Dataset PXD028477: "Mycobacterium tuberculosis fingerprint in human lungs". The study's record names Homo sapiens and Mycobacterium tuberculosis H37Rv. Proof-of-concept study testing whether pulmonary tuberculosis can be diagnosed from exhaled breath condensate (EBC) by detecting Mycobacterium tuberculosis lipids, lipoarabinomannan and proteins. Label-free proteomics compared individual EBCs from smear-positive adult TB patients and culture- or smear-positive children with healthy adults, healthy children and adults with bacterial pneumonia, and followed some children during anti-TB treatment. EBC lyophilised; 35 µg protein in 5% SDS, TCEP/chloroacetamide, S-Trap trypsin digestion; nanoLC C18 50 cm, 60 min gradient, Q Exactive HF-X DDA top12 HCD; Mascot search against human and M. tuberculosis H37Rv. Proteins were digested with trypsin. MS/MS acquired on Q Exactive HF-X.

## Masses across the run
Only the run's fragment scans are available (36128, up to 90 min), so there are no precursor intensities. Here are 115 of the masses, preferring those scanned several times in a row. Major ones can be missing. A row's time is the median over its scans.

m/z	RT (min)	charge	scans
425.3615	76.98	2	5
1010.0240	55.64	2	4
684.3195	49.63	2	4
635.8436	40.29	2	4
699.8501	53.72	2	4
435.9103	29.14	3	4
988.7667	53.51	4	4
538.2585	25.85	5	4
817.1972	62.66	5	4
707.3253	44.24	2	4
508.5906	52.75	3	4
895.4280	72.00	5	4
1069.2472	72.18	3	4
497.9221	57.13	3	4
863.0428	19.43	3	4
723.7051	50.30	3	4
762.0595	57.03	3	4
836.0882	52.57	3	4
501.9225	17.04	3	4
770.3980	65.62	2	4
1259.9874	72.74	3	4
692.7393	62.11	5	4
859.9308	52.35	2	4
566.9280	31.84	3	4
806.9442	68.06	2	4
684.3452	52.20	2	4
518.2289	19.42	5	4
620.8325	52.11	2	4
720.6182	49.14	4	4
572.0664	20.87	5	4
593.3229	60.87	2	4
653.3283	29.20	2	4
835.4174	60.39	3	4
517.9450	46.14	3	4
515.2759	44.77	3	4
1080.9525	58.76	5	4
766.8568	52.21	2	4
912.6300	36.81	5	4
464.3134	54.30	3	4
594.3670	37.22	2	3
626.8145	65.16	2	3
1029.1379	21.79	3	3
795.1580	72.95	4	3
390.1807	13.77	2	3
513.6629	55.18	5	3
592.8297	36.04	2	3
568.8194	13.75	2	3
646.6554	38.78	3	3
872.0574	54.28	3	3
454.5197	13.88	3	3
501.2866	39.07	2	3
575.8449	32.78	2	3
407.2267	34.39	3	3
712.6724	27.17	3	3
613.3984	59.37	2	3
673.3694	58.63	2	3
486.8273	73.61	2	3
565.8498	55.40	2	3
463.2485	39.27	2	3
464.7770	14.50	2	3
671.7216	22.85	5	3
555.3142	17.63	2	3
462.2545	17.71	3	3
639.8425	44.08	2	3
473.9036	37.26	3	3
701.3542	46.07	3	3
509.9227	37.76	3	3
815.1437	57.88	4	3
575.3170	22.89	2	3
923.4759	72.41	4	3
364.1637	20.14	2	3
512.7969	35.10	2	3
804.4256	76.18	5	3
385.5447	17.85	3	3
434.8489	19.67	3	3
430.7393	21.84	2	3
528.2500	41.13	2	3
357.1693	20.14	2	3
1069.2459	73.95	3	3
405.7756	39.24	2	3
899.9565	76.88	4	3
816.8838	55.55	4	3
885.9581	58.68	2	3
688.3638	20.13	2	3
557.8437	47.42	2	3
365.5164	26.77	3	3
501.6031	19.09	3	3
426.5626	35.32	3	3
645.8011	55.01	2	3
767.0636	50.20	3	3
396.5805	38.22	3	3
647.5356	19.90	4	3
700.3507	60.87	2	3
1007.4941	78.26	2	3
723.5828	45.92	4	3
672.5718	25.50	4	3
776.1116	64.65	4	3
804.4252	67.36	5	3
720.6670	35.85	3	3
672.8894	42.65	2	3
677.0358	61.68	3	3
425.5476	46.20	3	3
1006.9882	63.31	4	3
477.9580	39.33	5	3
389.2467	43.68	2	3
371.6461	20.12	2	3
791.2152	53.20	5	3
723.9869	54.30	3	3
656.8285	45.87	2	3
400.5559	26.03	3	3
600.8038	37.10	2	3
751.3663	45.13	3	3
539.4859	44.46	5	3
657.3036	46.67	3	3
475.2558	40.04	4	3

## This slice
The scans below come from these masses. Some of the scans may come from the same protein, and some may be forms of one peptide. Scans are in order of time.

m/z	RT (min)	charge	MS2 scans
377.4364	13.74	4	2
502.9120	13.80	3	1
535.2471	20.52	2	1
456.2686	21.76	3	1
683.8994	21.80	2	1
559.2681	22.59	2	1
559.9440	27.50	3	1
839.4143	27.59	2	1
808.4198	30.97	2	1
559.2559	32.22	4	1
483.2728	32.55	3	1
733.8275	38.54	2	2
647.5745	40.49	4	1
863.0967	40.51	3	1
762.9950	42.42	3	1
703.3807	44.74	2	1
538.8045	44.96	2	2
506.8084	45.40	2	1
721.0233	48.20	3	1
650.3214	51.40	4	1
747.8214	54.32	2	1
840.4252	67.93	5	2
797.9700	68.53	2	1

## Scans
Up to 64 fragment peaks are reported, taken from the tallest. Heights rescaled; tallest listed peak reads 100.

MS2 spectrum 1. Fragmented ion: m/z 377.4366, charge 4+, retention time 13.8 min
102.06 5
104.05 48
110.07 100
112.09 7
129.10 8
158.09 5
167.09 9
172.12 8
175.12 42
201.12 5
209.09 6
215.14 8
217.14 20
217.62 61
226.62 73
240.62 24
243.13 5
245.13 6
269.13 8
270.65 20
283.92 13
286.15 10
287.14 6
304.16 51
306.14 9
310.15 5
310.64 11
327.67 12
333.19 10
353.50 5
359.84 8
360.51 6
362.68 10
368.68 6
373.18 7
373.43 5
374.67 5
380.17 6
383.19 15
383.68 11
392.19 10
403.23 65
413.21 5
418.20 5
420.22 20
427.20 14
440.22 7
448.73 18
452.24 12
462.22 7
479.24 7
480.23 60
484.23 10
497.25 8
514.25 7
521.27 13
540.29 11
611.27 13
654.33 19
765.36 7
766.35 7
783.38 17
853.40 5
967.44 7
Peak annotations: 175.12 [y1], 304.16 [y2], 403.23 [y3], 540.29 [y4], 270.65 [y4^2+], 654.33 [y5], 327.67 [y5^2+], 783.38 [y6], 392.19 [y6^2+], 448.73 [y7^2+], 514.25 [y8^2+], 286.15 [b2], 480.23 [b4], 240.62 [b4^2+], 611.27 [b5], 306.14 [b5^2+], 362.68 [b6^2+], 853.40 [b7], 427.20 [b7^2+], 967.44 [b8], 484.23 [b8^2+], 158.09 [y1-17], 287.14 [y2-17], 765.36 [y6-18], 766.35 [y6-17], 383.19 [y6-18^2+], 383.68 [y6-17^2+], 440.22 [y7-17^2+], 269.13 [b2-17], 462.22 [b4-18], 418.20 [b7-18^2+], 102.06 [a1], 452.24 [a4], 373.18 [p-17^4+], 215.14 [internal LE-28], 217.14 [internal ML-28], 243.13 [internal LE], 245.13 [internal ML], 104.05 [M immonium], 110.07 [H immonium], 112.09 [R-17 immonium], 373.43 [p-17^4+ iso1]
Call: ERGHMLENHVER [0.99]

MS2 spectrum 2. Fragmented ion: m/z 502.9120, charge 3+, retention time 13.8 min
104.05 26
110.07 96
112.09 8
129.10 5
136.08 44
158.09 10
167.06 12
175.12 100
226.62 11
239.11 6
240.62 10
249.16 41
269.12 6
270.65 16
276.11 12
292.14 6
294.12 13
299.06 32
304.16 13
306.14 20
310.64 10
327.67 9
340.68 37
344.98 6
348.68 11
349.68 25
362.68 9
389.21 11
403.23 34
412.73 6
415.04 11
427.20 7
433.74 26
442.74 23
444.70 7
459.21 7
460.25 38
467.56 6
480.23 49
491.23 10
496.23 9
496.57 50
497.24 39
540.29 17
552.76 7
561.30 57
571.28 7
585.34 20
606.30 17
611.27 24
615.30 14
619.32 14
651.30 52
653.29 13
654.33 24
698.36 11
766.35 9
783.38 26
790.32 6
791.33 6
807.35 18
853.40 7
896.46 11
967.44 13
The same neutral mass as scan 1, at another charge and at about the same time. Recurring here: scan 1's y1, y2, y3, y4, y4^2+, y5, y5^2+ and y6.
Peak annotations: 175.12 [y1], 304.16 [y2], 403.23 [y3], 540.29 [y4], 270.65 [y4^2+], 654.33 [y5], 327.67 [y5^2+], 783.38 [y6], 896.46 [y7], 480.23 [b4], 240.62 [b4^2+], 611.27 [b5], 306.14 [b5^2+], 362.68 [b6^2+], 853.40 [b7], 427.20 [b7^2+], 967.44 [b8], 552.76 [b9^2+], 158.09 [y1-17], 766.35 [y6-17], 269.12 [b2-17], 497.24 [p-17^3+], 104.05 [M immonium], 110.07 [H immonium], 112.09 [R-17 immonium]
Call: ERGHMLENHVER [0.98]

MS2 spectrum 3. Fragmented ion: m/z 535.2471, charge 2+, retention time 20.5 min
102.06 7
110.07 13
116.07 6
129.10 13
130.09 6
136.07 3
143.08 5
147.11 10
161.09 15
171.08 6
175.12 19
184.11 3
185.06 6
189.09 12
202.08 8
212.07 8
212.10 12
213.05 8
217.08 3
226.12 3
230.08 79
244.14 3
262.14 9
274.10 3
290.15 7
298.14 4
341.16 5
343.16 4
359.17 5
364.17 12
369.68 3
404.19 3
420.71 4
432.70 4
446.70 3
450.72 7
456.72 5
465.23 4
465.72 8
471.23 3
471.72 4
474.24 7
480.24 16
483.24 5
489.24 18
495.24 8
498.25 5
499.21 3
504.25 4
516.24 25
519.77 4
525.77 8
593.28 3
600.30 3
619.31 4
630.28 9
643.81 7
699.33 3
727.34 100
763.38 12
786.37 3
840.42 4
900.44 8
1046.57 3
Peak annotations: 175.12 [y1], 290.15 [y2], 516.24 [y4], 630.28 [y5], 727.34 [y6], 364.17 [y6^2+], 840.42 [y7], 420.71 [y7^2+], 230.08 [b2], 343.16 [b3], 499.21 [y4-17], 212.07 [b2-18], 213.05 [b2-17], 202.08 [a2], 184.11 [internal PN-28], 212.10 [internal PN], 102.06 [E immonium]
Call: DNLPNPEDR [0.99]

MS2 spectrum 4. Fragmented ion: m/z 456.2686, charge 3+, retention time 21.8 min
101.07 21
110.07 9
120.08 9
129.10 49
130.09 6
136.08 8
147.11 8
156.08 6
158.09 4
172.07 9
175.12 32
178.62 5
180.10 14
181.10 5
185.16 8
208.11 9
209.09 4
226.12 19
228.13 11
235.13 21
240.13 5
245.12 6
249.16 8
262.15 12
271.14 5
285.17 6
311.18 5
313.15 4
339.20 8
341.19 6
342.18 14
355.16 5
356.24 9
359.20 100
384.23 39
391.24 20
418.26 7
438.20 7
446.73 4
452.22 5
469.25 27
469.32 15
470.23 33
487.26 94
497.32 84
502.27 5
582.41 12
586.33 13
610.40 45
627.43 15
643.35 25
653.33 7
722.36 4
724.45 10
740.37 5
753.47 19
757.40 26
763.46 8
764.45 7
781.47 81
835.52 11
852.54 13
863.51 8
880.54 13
Peak annotations: 175.12 [y1], 262.15 [y2], 359.20 [y3], 180.10 [y3^2+], 487.26 [y4], 586.33 [y5], 643.35 [y6], 757.40 [y7], 285.17 [b2], 384.23 [b3], 497.32 [b4], 249.16 [b4^2+], 610.40 [b5], 724.45 [b6], 781.47 [b7], 391.24 [b7^2+], 880.54 [b8], 158.09 [y1-17], 245.12 [y2-17], 341.19 [y3-18], 342.18 [y3-17], 469.25 [y4-18], 470.23 [y4-17], 235.13 [y4-18^2+], 740.37 [y7-17], 763.46 [b7-18], 764.45 [b7-17], 863.51 [b8-17], 356.24 [a3], 469.32 [a4], 582.41 [a5], 753.47 [a7], 852.54 [a8], 172.07 [internal NG], 226.12 [internal QP], 228.13 [internal QV], 271.14 [internal NGV], 313.15 [internal QPS], 101.07 [Q immonium]
Call: RQVLLNGVQPSR [0.99]

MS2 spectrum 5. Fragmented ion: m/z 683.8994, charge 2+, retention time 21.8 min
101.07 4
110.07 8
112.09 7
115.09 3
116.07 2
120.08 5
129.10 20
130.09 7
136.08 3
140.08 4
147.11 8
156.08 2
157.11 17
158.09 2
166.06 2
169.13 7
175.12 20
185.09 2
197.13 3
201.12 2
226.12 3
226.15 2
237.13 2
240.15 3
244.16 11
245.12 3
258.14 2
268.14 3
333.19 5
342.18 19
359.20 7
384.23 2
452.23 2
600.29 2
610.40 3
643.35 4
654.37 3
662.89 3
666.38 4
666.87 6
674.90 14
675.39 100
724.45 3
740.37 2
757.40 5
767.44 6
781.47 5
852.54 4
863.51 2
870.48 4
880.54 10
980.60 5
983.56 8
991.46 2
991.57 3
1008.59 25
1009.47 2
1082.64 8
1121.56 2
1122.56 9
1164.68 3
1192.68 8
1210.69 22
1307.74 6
Same neutral mass as scan 4, in a different charge state and at about the same time. Recurring here: that scan's b5, b6, b7, b8, y1, y3, y6 and y7.
Peak annotations: 175.12 [y1], 359.20 [y3], 643.35 [y6], 757.40 [y7], 870.48 [y8], 983.56 [y9], 1082.64 [y10], 1210.69 [y11], 384.23 [b3], 610.40 [b5], 724.45 [b6], 781.47 [b7], 880.54 [b8], 1008.59 [b9], 1192.68 [b11], 157.11 [y1-18], 158.09 [y1-17], 245.12 [y2-17], 342.18 [y3-17], 740.37 [y7-17], 268.14 [b2-17], 863.51 [b8-17], 991.57 [b9-17], 852.54 [a8], 980.60 [a9], 1164.68 [a11], 674.90 [p-18^2+], 675.39 [p-17^2+], 185.09 [internal PS], 226.12 [internal QP], 101.07 [Q immonium], 112.09 [R-17 immonium]
Call: RQVLLNGVQPSR [0.99]

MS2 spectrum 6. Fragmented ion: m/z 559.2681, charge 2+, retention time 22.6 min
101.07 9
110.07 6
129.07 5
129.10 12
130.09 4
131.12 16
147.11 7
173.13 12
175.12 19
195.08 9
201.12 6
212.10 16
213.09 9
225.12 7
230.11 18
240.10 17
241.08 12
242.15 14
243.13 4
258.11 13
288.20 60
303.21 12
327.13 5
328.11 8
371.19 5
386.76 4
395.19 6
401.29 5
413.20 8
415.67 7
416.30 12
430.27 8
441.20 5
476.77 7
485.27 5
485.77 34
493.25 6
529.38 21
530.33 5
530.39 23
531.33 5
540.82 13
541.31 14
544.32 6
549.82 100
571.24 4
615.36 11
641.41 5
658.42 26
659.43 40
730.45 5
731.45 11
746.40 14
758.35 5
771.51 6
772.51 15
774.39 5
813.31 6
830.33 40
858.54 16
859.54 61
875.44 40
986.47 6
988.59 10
Peak annotations: none
Call: no reliable match
Several fragments fit a peptide of similar m/z: LQEMAQIQR, charge 2, m/z 558.80; its peaks: 175.12 [y1], 242.15 [b2], 371.19 [b3], 544.32 [y4], 615.36 [y5], 746.40 [y6], 875.44 [y7]

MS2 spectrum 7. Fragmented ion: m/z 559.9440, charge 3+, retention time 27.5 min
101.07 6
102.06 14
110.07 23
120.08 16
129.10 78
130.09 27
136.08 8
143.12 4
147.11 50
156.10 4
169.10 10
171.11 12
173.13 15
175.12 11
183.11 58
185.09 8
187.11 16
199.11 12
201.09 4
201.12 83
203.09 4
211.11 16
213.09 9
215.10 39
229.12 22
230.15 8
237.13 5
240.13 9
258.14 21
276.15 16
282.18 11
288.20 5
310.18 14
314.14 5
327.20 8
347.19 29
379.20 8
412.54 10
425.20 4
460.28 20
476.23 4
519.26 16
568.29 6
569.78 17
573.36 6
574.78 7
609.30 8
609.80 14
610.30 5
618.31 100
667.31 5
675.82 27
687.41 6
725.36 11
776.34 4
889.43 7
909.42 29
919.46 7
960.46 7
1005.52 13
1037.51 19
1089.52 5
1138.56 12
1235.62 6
Peak annotations: 147.11 [y1], 276.15 [y2], 347.19 [y3], 460.28 [y4], 573.36 [y5], 687.41 [y6], 909.42 [y7], 1037.51 [y8], 519.26 [y8^2+], 1138.56 [y9], 569.78 [y9^2+], 1235.62 [y10], 618.31 [y10^2+], 675.82 [y11^2+], 725.36 [y12^2+], 229.12 [b2], 129.10 [y1-18], 130.09 [y1-17], 258.14 [y2-18], 609.30 [y10-18^2+], 609.80 [y10-17^2+], 667.31 [y11-17^2+], 211.11 [b2-18], 310.18 [b3-18], 425.20 [b4-18], 102.06 [a1], 201.12 [a2], 171.11 [internal PT-28], 185.09 [internal DP-28], 187.11 [internal VD-28], 199.11 [internal PT], 201.09 [internal AE], 213.09 [internal DP], 215.10 [internal VD], 230.15 [internal TK], 314.14 [internal DPT], 327.20 [internal PTK], 776.34 [internal PTKC(cys)NL]
Call: EVVDPTKC(cys)NLLAEK [0.90]

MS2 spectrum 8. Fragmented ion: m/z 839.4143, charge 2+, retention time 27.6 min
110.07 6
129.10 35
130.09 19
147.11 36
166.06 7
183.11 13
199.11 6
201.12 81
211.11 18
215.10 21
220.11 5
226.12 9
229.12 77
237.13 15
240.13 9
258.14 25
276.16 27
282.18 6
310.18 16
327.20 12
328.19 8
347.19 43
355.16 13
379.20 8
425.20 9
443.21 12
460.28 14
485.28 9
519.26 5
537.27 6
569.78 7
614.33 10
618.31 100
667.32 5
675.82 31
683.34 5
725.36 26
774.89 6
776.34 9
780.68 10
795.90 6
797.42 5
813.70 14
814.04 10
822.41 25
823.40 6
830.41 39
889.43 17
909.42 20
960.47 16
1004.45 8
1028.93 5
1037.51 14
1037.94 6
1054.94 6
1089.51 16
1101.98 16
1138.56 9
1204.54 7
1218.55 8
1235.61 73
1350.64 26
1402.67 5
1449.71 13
Same neutral mass as scan 7, at another charge and at about the same time. Recurring here: that scan's y8, y8^2+, y9, y9^2+, y10, y10^2+, y11^2+ and y12^2+.
Peak annotations: 147.11 [y1], 276.16 [y2], 347.19 [y3], 460.28 [y4], 909.42 [y7], 1037.51 [y8], 519.26 [y8^2+], 1138.56 [y9], 569.78 [y9^2+], 1235.61 [y10], 618.31 [y10^2+], 1350.64 [y11], 675.82 [y11^2+], 1449.71 [y12], 725.36 [y12^2+], 774.89 [y13^2+], 229.12 [b2], 328.19 [b3], 443.21 [b4], 1218.55 [b10], 1402.67 [b12], 129.10 [y1-18], 130.09 [y1-17], 258.14 [y2-18], 667.32 [y11-17^2+], 211.11 [b2-18], 310.18 [b3-18], 425.20 [b4-18], 201.12 [a2], 830.41 [p-18^2+], 199.11 [internal PT], 215.10 [internal VD], 327.20 [internal PTK], 776.34 [internal PTKC(cys)NL]
Call: EVVDPTKC(cys)NLLAEK [0.85]

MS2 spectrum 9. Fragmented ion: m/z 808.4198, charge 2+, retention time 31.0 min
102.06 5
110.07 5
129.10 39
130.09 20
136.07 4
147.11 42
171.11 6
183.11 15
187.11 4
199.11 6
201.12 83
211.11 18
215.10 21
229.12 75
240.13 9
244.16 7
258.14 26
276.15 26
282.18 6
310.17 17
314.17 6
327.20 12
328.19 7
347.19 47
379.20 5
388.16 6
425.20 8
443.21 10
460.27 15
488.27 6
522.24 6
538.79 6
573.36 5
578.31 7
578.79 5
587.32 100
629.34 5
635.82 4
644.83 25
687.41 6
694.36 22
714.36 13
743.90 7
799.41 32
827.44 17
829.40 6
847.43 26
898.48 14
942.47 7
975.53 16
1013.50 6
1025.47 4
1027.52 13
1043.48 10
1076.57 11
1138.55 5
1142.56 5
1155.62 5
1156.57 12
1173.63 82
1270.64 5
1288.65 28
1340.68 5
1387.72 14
Compared with scan 7, the neutral mass is about 61.99 Da lighter. Recurring here: that scan's b2, y1, y2, y3, y4, y5 and y6. Moved by the same mass, divided by the ion's charge: scan 7's y7 to 847.43, y8 to 975.53, y8^2+ to 488.27, y9 to 1076.57, y9^2+ to 538.79.
Peak annotations: 147.11 [y1], 276.15 [y2], 347.19 [y3], 460.27 [y4], 573.36 [y5], 687.41 [y6], 847.43 [y7], 975.53 [y8], 488.27 [y8^2+], 1076.57 [y9], 538.79 [y9^2+], 1173.63 [y10], 587.32 [y10^2+], 1288.65 [y11], 644.83 [y11^2+], 1387.72 [y12], 694.36 [y12^2+], 743.90 [y13^2+], 229.12 [b2], 328.19 [b3], 443.21 [b4], 1043.48 [b9], 522.24 [b9^2+], 1156.57 [b10], 1340.68 [b12], 129.10 [y1-18], 130.09 [y1-17], 258.14 [y2-18], 1155.62 [y10-18], 578.31 [y10-18^2+], 1270.64 [y11-18], 635.82 [y11-18^2+], 211.11 [b2-18], 310.17 [b3-18], 425.20 [b4-18], 1025.47 [b9-18], 1138.55 [b10-18], 102.06 [a1], 201.12 [a2], 799.41 [p-18^2+], 171.11 [internal PT-28], 187.11 [internal VD-28], 199.11 [internal PT], 215.10 [internal VD], 314.17 [internal VVD], 327.20 [internal PTK], 388.16 [internal C(cam)NL], 714.36 [internal PTKC(cam)NL]
Call: EVVDPTKC(cam)NLLAEK [0.99]

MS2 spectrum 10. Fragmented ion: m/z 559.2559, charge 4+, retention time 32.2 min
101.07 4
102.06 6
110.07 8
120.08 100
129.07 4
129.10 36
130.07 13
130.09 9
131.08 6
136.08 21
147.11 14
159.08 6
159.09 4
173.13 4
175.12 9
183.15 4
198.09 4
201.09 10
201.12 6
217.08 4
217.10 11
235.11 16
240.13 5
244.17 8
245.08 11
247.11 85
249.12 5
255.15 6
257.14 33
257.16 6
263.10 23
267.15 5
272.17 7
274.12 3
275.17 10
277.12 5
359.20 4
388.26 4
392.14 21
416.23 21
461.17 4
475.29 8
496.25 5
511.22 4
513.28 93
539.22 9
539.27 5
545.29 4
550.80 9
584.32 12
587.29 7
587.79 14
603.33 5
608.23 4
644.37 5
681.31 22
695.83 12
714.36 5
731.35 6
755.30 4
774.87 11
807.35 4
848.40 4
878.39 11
Peak annotations: none
Call: not identified

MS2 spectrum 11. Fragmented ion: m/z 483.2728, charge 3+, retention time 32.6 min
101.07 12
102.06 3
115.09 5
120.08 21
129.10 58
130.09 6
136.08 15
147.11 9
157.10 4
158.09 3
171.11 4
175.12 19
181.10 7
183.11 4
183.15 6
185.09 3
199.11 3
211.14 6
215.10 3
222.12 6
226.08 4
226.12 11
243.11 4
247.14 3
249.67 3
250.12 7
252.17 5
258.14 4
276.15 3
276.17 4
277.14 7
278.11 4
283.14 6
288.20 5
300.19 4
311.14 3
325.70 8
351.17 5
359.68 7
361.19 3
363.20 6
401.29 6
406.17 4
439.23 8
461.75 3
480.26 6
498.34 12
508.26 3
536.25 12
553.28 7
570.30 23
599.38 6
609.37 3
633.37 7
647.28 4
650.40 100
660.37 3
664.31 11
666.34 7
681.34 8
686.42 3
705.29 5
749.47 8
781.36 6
Peak annotations: 175.12 [y1], 288.20 [y2], 401.29 [y3], 498.34 [y4], 249.67 [y4^2+], 276.17 [b2], 439.23 [b3], 553.28 [b4], 277.14 [b4^2+], 681.34 [b5], 158.09 [y1-17], 650.40 [y6-18], 325.70 [y6-18^2+], 749.47 [y7-18], 536.25 [b4-17], 664.31 [b5-17], 171.11 [internal TP-28], 181.10 [internal TP-18], 183.15 [internal PL-28], 199.11 [internal TP], 211.14 [internal PL], 243.11 [internal NQ], 250.12 [internal YN-28], 278.11 [internal YN], 283.14 [internal FY-28], 311.14 [internal FY], 406.17 [internal YNQ], 101.07 [Q immonium], 120.08 [F immonium], 136.08 [Y immonium]
Call: KFYNQVS(-h2o)TPLLR [0.75]; else KFYNQVST(-h2o)PLLR [0.10]
These differ only in where the modification sits.

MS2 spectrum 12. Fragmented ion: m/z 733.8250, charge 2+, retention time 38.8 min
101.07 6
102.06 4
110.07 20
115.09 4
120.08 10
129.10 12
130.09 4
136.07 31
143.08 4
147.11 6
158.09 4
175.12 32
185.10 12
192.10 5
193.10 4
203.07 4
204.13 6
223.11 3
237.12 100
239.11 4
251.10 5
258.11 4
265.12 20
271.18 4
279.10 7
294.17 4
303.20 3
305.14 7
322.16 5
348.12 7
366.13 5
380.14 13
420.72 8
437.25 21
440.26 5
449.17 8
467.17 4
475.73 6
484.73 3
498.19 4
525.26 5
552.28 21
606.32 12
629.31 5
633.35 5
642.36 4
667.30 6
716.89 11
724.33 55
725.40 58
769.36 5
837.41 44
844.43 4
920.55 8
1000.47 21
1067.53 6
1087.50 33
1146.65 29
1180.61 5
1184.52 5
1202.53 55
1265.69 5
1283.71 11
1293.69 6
Peak annotations: 175.12 [y1], 437.25 [y3], 552.28 [y4], 667.30 [y5], 724.33 [y6], 837.41 [y7], 1000.47 [y8], 1087.50 [y9], 1202.53 [y10], 265.12 [b2], 380.14 [b3], 467.17 [b4], 158.09 [y1-17], 1184.52 [y10-18], 449.17 [b4-18], 237.12 [a2], 203.07 [internal DS], 223.11 [internal SY-28], 251.10 [internal SY], 279.10 [internal YD], 348.12 [internal YDS-18], 366.13 [internal YDS], 136.07 [Y immonium]
Call: TYDSYLGDDYVR [0.99]

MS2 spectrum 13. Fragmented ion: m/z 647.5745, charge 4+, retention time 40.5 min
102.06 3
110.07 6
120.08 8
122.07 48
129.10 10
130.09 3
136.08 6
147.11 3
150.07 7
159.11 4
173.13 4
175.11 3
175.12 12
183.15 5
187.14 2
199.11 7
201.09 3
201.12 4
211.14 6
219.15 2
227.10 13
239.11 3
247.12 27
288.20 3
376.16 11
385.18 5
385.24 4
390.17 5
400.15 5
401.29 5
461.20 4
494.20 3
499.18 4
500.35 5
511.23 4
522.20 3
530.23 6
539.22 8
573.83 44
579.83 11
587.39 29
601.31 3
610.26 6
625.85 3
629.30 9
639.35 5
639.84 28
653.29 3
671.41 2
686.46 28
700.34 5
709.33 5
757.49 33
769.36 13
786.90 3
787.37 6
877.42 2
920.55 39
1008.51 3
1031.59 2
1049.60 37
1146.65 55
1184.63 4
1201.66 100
Peak annotations: 175.11 [y2], 385.24 [y4], 671.41 [y7], 786.90 [y16^2+], 239.11 [b2], 530.23 [b5], 629.30 [b6], 700.34 [b7], 787.37 [b8], 769.36 [b8-18], 385.18 [b8-18^2+], 601.31 [a6], 102.06 [E immonium], 110.07 [H immonium], 120.08 [F immonium]
Call: HTFSGVASVESSSGEAFHVGKTPIVG [0.90]

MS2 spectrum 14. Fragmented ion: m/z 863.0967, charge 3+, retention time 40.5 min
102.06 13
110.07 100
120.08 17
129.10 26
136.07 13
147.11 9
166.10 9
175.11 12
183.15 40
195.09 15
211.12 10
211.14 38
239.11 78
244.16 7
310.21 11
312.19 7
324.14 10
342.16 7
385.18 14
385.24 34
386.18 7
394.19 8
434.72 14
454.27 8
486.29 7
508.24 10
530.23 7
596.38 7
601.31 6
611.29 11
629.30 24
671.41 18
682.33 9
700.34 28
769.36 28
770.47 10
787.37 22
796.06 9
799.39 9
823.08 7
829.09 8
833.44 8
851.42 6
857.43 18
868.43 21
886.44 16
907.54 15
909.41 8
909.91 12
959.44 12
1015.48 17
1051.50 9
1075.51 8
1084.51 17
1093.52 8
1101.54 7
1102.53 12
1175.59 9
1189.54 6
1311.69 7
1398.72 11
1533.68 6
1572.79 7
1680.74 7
The same neutral mass as scan 13, in a different charge state and at about the same time. Shared peaks include scan 13's b2, b5, b6, b7, b8, y2, y4 and y7.
Peak annotations: 175.11 [y2], 385.24 [y4], 486.29 [y5], 671.41 [y7], 770.47 [y8], 907.54 [y9], 454.27 [y9^2+], 1311.69 [y13], 1398.72 [y14], 1572.79 [y16], 851.42 [y17^2+], 1101.54 [y23^2+], 239.11 [b2], 386.18 [b3], 530.23 [b5], 629.30 [b6], 700.34 [b7], 787.37 [b8], 394.19 [b8^2+], 886.44 [b9], 1015.48 [b10], 508.24 [b10^2+], 1189.54 [b12], 1533.68 [b16], 1680.74 [b17], 909.41 [b18^2+], 1051.50 [b21^2+], 596.38 [y6-18], 611.29 [b6-18], 682.33 [b7-18], 769.36 [b8-18], 385.18 [b8-18^2+], 868.43 [b9-18], 434.72 [b9-18^2+], 1084.51 [b11-18], 1093.52 [b22-17^2+], 211.12 [a2], 601.31 [a6], 857.43 [p-17^3+], 183.15 [internal PI-28], 211.14 [internal PI], 310.21 [internal PIV], 312.19 [internal TPI], 102.06 [E immonium], 110.07 [H immonium], 120.08 [F immonium], 909.91 [b18^2+ iso1]
Call: HTFSGVASVESSSGEAFHVGKTPIVG [0.99]

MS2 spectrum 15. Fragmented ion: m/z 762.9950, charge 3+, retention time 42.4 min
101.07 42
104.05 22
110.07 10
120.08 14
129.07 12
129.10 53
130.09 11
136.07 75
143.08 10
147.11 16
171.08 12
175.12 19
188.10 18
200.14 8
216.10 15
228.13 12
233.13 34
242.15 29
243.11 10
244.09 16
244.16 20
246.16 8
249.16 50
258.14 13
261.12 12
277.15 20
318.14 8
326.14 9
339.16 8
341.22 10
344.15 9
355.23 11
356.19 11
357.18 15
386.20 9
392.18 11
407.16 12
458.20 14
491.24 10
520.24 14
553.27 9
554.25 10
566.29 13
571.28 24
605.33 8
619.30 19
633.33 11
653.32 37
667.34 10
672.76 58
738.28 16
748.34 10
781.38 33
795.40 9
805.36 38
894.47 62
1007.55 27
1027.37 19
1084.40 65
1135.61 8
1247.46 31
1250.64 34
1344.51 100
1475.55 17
Peak annotations: 175.12 [y1], 246.16 [y2], 491.24 [y4], 619.30 [y5], 748.34 [y6], 805.36 [y7], 1027.37 [y8], 1084.40 [y9], 1247.46 [y10], 1344.51 [y11], 672.76 [y11^2+], 1475.55 [y12], 738.28 [y12^2+], 216.10 [b2], 344.15 [b3], 458.20 [b4], 571.28 [b5], 326.14 [b3-18], 553.27 [b5-18], 554.25 [b5-17], 667.34 [b6-17], 795.40 [b7-17], 188.10 [a2], 200.14 [internal NL-28], 228.13 [internal NL], 233.13 [internal PY-28], 242.15 [internal LQ], 243.11 [internal QN], 261.12 [internal PY], 318.14 [internal PYG], 341.22 [internal NLL], 355.23 [internal LLQ], 356.19 [internal QNL], 101.07 [Q immonium], 104.05 [M immonium], 136.07 [Y immonium]
Call: NTQNLLQMPYGC(cys)GEQNMAR [0.90]

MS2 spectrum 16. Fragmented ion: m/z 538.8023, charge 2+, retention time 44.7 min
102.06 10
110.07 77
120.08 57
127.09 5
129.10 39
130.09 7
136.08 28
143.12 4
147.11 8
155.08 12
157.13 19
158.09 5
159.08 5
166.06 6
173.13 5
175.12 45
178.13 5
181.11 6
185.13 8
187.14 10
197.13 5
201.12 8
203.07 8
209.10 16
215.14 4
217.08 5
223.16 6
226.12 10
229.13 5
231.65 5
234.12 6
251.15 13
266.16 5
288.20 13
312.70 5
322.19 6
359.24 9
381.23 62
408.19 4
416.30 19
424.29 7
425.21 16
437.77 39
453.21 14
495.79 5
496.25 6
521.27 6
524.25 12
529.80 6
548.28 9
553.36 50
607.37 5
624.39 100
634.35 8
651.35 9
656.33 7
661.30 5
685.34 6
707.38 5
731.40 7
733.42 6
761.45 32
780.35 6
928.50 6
Peak annotations: 175.12 [y1], 288.20 [y2], 416.30 [y3], 553.36 [y4], 624.39 [y5], 312.70 [y5^2+], 761.45 [y6], 381.23 [y6^2+], 437.77 [y7^2+], 203.07 [b2], 453.21 [b4], 524.25 [b5], 661.30 [b6], 158.09 [y1-17], 607.37 [y5-17], 425.21 [a4], 496.25 [a5], 529.80 [p-18^2+], 181.11 [internal HA-28], 209.10 [internal HA], 223.16 [internal LH-28], 251.15 [internal LH], 266.16 [internal HK], 322.19 [internal LHA], 110.07 [H immonium]
Call: SDLHAHKLR [0.99]

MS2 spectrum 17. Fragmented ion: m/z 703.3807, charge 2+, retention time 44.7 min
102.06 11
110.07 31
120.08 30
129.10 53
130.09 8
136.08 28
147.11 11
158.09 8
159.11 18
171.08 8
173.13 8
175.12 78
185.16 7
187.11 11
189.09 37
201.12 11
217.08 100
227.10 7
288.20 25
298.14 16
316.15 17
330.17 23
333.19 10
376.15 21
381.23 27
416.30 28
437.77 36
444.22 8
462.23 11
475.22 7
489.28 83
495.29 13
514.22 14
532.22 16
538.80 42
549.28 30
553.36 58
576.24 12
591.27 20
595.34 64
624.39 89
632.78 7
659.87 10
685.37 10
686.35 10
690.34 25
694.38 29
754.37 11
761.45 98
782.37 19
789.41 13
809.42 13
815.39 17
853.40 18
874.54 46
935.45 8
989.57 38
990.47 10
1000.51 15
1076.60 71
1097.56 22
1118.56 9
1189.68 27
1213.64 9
Against scan 16, the neutral mass is about 329.16 Da heavier. Shared peaks include scan 16's y1, y2, y3, y4, y5, y6, y6^2+ and y7^2+. Moved by the same mass: that scan's b2 to 532.22 (b5 here), b4 to 782.37 (b7 here), b5 to 853.40 (b8 here), b6 to 990.47 (b9 here).
Peak annotations: 175.12 [y1], 288.20 [y2], 416.30 [y3], 553.36 [y4], 624.39 [y5], 761.45 [y6], 381.23 [y6^2+], 874.54 [y7], 437.77 [y7^2+], 989.57 [y8], 495.29 [y8^2+], 1076.60 [y9], 538.80 [y9^2+], 1189.68 [y10], 595.34 [y10^2+], 659.87 [y11^2+], 217.08 [b2], 330.17 [b3], 532.22 [b5], 782.37 [b7], 853.40 [b8], 990.47 [b9], 1118.56 [b10], 158.09 [y1-17], 514.22 [b5-18], 1213.64 [b11-18], 189.09 [a2], 754.37 [a7], 694.38 [p-18^2+], 173.13 [internal LS-28], 201.12 [internal LS], 298.14 [internal LSD-18], 316.15 [internal LSD], 102.06 [E immonium], 110.07 [H immonium]
Call: SELSDLHAHKLR [0.99]

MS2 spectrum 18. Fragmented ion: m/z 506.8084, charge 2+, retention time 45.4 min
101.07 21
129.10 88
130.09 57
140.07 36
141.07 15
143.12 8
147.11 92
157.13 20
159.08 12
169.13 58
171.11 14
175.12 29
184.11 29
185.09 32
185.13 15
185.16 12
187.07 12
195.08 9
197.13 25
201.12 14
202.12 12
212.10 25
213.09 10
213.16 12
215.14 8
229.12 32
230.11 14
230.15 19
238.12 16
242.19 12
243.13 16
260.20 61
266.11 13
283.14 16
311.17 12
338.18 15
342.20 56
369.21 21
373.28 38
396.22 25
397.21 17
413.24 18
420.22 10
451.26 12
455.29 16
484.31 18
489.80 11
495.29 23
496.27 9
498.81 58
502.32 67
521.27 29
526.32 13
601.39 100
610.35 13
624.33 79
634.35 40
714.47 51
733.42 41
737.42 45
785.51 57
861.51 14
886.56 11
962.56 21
Peak annotations: none
Call: unassigned

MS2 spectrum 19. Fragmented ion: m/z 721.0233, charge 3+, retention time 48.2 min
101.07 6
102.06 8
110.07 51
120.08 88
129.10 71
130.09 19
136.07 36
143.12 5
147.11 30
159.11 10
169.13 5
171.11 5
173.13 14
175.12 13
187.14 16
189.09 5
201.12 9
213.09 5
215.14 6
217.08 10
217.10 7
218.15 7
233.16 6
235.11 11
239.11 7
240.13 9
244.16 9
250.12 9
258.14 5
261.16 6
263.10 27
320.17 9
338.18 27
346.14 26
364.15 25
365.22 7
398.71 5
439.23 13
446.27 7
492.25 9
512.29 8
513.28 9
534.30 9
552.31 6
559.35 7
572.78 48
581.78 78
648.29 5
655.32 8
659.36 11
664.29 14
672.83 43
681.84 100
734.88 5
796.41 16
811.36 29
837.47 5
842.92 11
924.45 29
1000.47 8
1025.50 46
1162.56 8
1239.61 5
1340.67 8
Peak annotations: 147.11 [y1], 218.15 [y2], 365.22 [y3], 512.29 [y4], 659.36 [y5], 796.41 [y6], 398.71 [y6^2+], 1239.61 [y10], 1340.67 [y11], 734.88 [y12^2+], 842.92 [y14^2+], 263.10 [b2], 364.15 [b3], 129.10 [y1-18], 130.09 [y1-17], 201.12 [y2-17], 346.14 [b3-18], 235.11 [a2], 101.07 [Q immonium], 102.06 [E immonium], 110.07 [H immonium], 120.08 [F immonium]
Call: FDTISEKTSDQIHFFFAK [0.99]

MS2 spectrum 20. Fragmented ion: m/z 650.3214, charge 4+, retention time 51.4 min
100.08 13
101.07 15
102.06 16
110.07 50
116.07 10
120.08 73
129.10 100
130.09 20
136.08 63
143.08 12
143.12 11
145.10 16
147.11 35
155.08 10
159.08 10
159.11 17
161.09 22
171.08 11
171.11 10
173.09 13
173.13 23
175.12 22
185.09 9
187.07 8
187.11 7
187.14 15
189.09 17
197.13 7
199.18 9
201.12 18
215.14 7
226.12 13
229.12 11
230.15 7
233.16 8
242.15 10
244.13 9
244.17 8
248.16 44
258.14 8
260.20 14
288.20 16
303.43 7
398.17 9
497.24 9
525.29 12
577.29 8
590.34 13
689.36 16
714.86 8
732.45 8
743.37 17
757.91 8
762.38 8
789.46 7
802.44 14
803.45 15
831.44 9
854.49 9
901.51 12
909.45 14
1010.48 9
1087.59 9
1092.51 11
Peak annotations: none
Call: unknown

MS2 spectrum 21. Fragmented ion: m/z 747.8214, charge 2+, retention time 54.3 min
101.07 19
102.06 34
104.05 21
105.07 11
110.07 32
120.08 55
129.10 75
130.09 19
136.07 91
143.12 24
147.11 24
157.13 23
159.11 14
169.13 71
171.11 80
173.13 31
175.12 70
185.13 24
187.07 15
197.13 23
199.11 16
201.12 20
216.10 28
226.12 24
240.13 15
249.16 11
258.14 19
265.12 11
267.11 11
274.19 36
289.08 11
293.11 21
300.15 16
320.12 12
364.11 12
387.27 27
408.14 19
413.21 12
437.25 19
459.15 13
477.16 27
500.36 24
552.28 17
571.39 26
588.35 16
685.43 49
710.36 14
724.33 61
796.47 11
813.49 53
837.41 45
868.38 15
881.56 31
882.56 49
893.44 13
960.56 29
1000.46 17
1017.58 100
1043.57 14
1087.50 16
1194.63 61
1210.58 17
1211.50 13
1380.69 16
Relative to scan 12, this peptide measures about 27.99 Da heavier. Shared peaks include scan 12's y1, y3, y4, y6, y7 and y9. Shifted by that mass: that scan's b2 to 293.11, b3 to 408.14.
Peak annotations: 175.12 [y1], 274.19 [y2], 437.25 [y3], 552.28 [y4], 724.33 [y6], 837.41 [y7], 1087.50 [y9], 293.11 [b2], 408.14 [b3], 477.16 [b4-18], 102.06 [a1], 265.12 [a2], 136.07 [Y immonium]
Call: (fo)-TYDSYLGDDYVR [0.80]; else T(fo)YDSYLGDDYVR [0.05]
These differ only in where the modification sits.

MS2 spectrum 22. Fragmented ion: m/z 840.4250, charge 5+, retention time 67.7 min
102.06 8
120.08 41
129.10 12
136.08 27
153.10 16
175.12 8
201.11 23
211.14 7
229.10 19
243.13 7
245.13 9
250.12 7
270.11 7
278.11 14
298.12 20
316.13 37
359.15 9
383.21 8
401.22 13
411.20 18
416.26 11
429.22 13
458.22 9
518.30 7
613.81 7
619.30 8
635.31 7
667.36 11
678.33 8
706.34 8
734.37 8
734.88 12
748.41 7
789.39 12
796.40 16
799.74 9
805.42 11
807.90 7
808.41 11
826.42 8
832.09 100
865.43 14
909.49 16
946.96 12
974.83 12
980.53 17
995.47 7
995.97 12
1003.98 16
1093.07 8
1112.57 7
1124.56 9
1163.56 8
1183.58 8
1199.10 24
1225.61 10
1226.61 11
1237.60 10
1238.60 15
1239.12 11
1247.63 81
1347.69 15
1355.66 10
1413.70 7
Peak annotations: 518.30 [y4], 1093.07 [y17^2+], 1199.10 [y19^2+], 799.74 [y19^3+], 1247.63 [y20^2+], 832.09 [y20^3+], 1347.69 [y22^2+], 974.83 [y24^3+], 359.15 [b4], 458.22 [b5], 1163.56 [b12], 129.10 [y1-18], 1239.12 [y20-17^2+], 270.11 [b3-18], 201.11 [internal PM-28], 211.14 [internal IP], 229.10 [internal PM], 243.13 [internal LE], 298.12 [internal PMS-18], 316.13 [internal PMS], 429.22 [internal IPMS], 102.06 [E immonium], 120.08 [F immonium], 136.08 [Y immonium]
Call: GTEAVGSTFLEAIPMSLPPDVEFNRPFLC(cam)ILYDRNTK [0.90]
Another precursor seems to contribute: FPLYNLGFGNNLNYNFLENMALENHGLAR, charge 4, m/z 839.66; its peaks: 175.12 [y1], 245.13 [b2], 416.26 [y4], 667.36 [y6], 748.41 [b6], 796.40 [y7], 805.42 [b7], 909.49 [y8], 980.53 [y9], 1225.61 [y11], 1237.60 [b11]

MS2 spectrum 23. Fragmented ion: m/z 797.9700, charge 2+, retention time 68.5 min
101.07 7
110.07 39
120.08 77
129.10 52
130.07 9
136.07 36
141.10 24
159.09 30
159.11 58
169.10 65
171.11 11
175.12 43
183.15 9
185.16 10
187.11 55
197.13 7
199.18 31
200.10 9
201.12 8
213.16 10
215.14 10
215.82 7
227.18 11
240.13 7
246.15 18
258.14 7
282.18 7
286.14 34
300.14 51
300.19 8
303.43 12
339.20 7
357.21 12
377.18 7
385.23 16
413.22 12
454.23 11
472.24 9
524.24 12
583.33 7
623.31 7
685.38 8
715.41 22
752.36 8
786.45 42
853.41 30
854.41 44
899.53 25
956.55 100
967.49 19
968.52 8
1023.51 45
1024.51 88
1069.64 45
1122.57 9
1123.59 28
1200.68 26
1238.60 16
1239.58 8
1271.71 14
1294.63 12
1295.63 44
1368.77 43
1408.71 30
Peak annotations: 175.12 [y1], 246.15 [y2], 715.41 [y6], 786.45 [y7], 899.53 [y8], 956.55 [y9], 1069.64 [y10], 1200.68 [y11], 1271.71 [y12], 1368.77 [y13], 227.18 [b2], 199.18 [a2], 282.18 [internal IPA], 300.14 [internal PAM], 413.22 [internal IPAM], 583.33 [internal PAMLGL]
Call: IIPAMLGLANLIEAR [0.99]
Source protein: ESX-3 secretion system protein EccC3 (eccC3, P9WNA9, Mycobacterium tuberculosis)

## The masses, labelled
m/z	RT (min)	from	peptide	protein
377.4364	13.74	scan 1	ERGHMLENHVER	-
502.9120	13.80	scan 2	ERGHMLENHVER	-
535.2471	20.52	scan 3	DNLPNPEDR	-
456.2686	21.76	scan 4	RQVLLNGVQPSR	-
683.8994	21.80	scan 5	RQVLLNGVQPSR	-
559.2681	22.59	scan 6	unknown	-
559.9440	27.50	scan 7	EVVDPTKC(cys)NLLAEK	-
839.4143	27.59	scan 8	EVVDPTKC(cys)NLLAEK	-
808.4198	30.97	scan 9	EVVDPTKC(cam)NLLAEK	-
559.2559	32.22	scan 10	unknown	-
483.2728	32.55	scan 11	KFYNQVS(-h2o)TPLLR (site uncertain)	-
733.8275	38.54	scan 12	TYDSYLGDDYVR	-
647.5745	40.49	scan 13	HTFSGVASVESSSGEAFHVGKTPIVG	-
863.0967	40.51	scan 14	HTFSGVASVESSSGEAFHVGKTPIVG	-
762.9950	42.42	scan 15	NTQNLLQMPYGC(cys)GEQNMAR	-
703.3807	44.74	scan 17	SELSDLHAHKLR	-
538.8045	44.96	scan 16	SDLHAHKLR	-
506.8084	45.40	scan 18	unknown	-
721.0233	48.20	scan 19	FDTISEKTSDQIHFFFAK	-
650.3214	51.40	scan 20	unknown	-
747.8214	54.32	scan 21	(fo)-TYDSYLGDDYVR (site uncertain)	-
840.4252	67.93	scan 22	GTEAVGSTFLEAIPMSLPPDVEFNRPFLC(cam)ILYDRNTK	-
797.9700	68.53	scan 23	IIPAMLGLANLIEAR	eccC3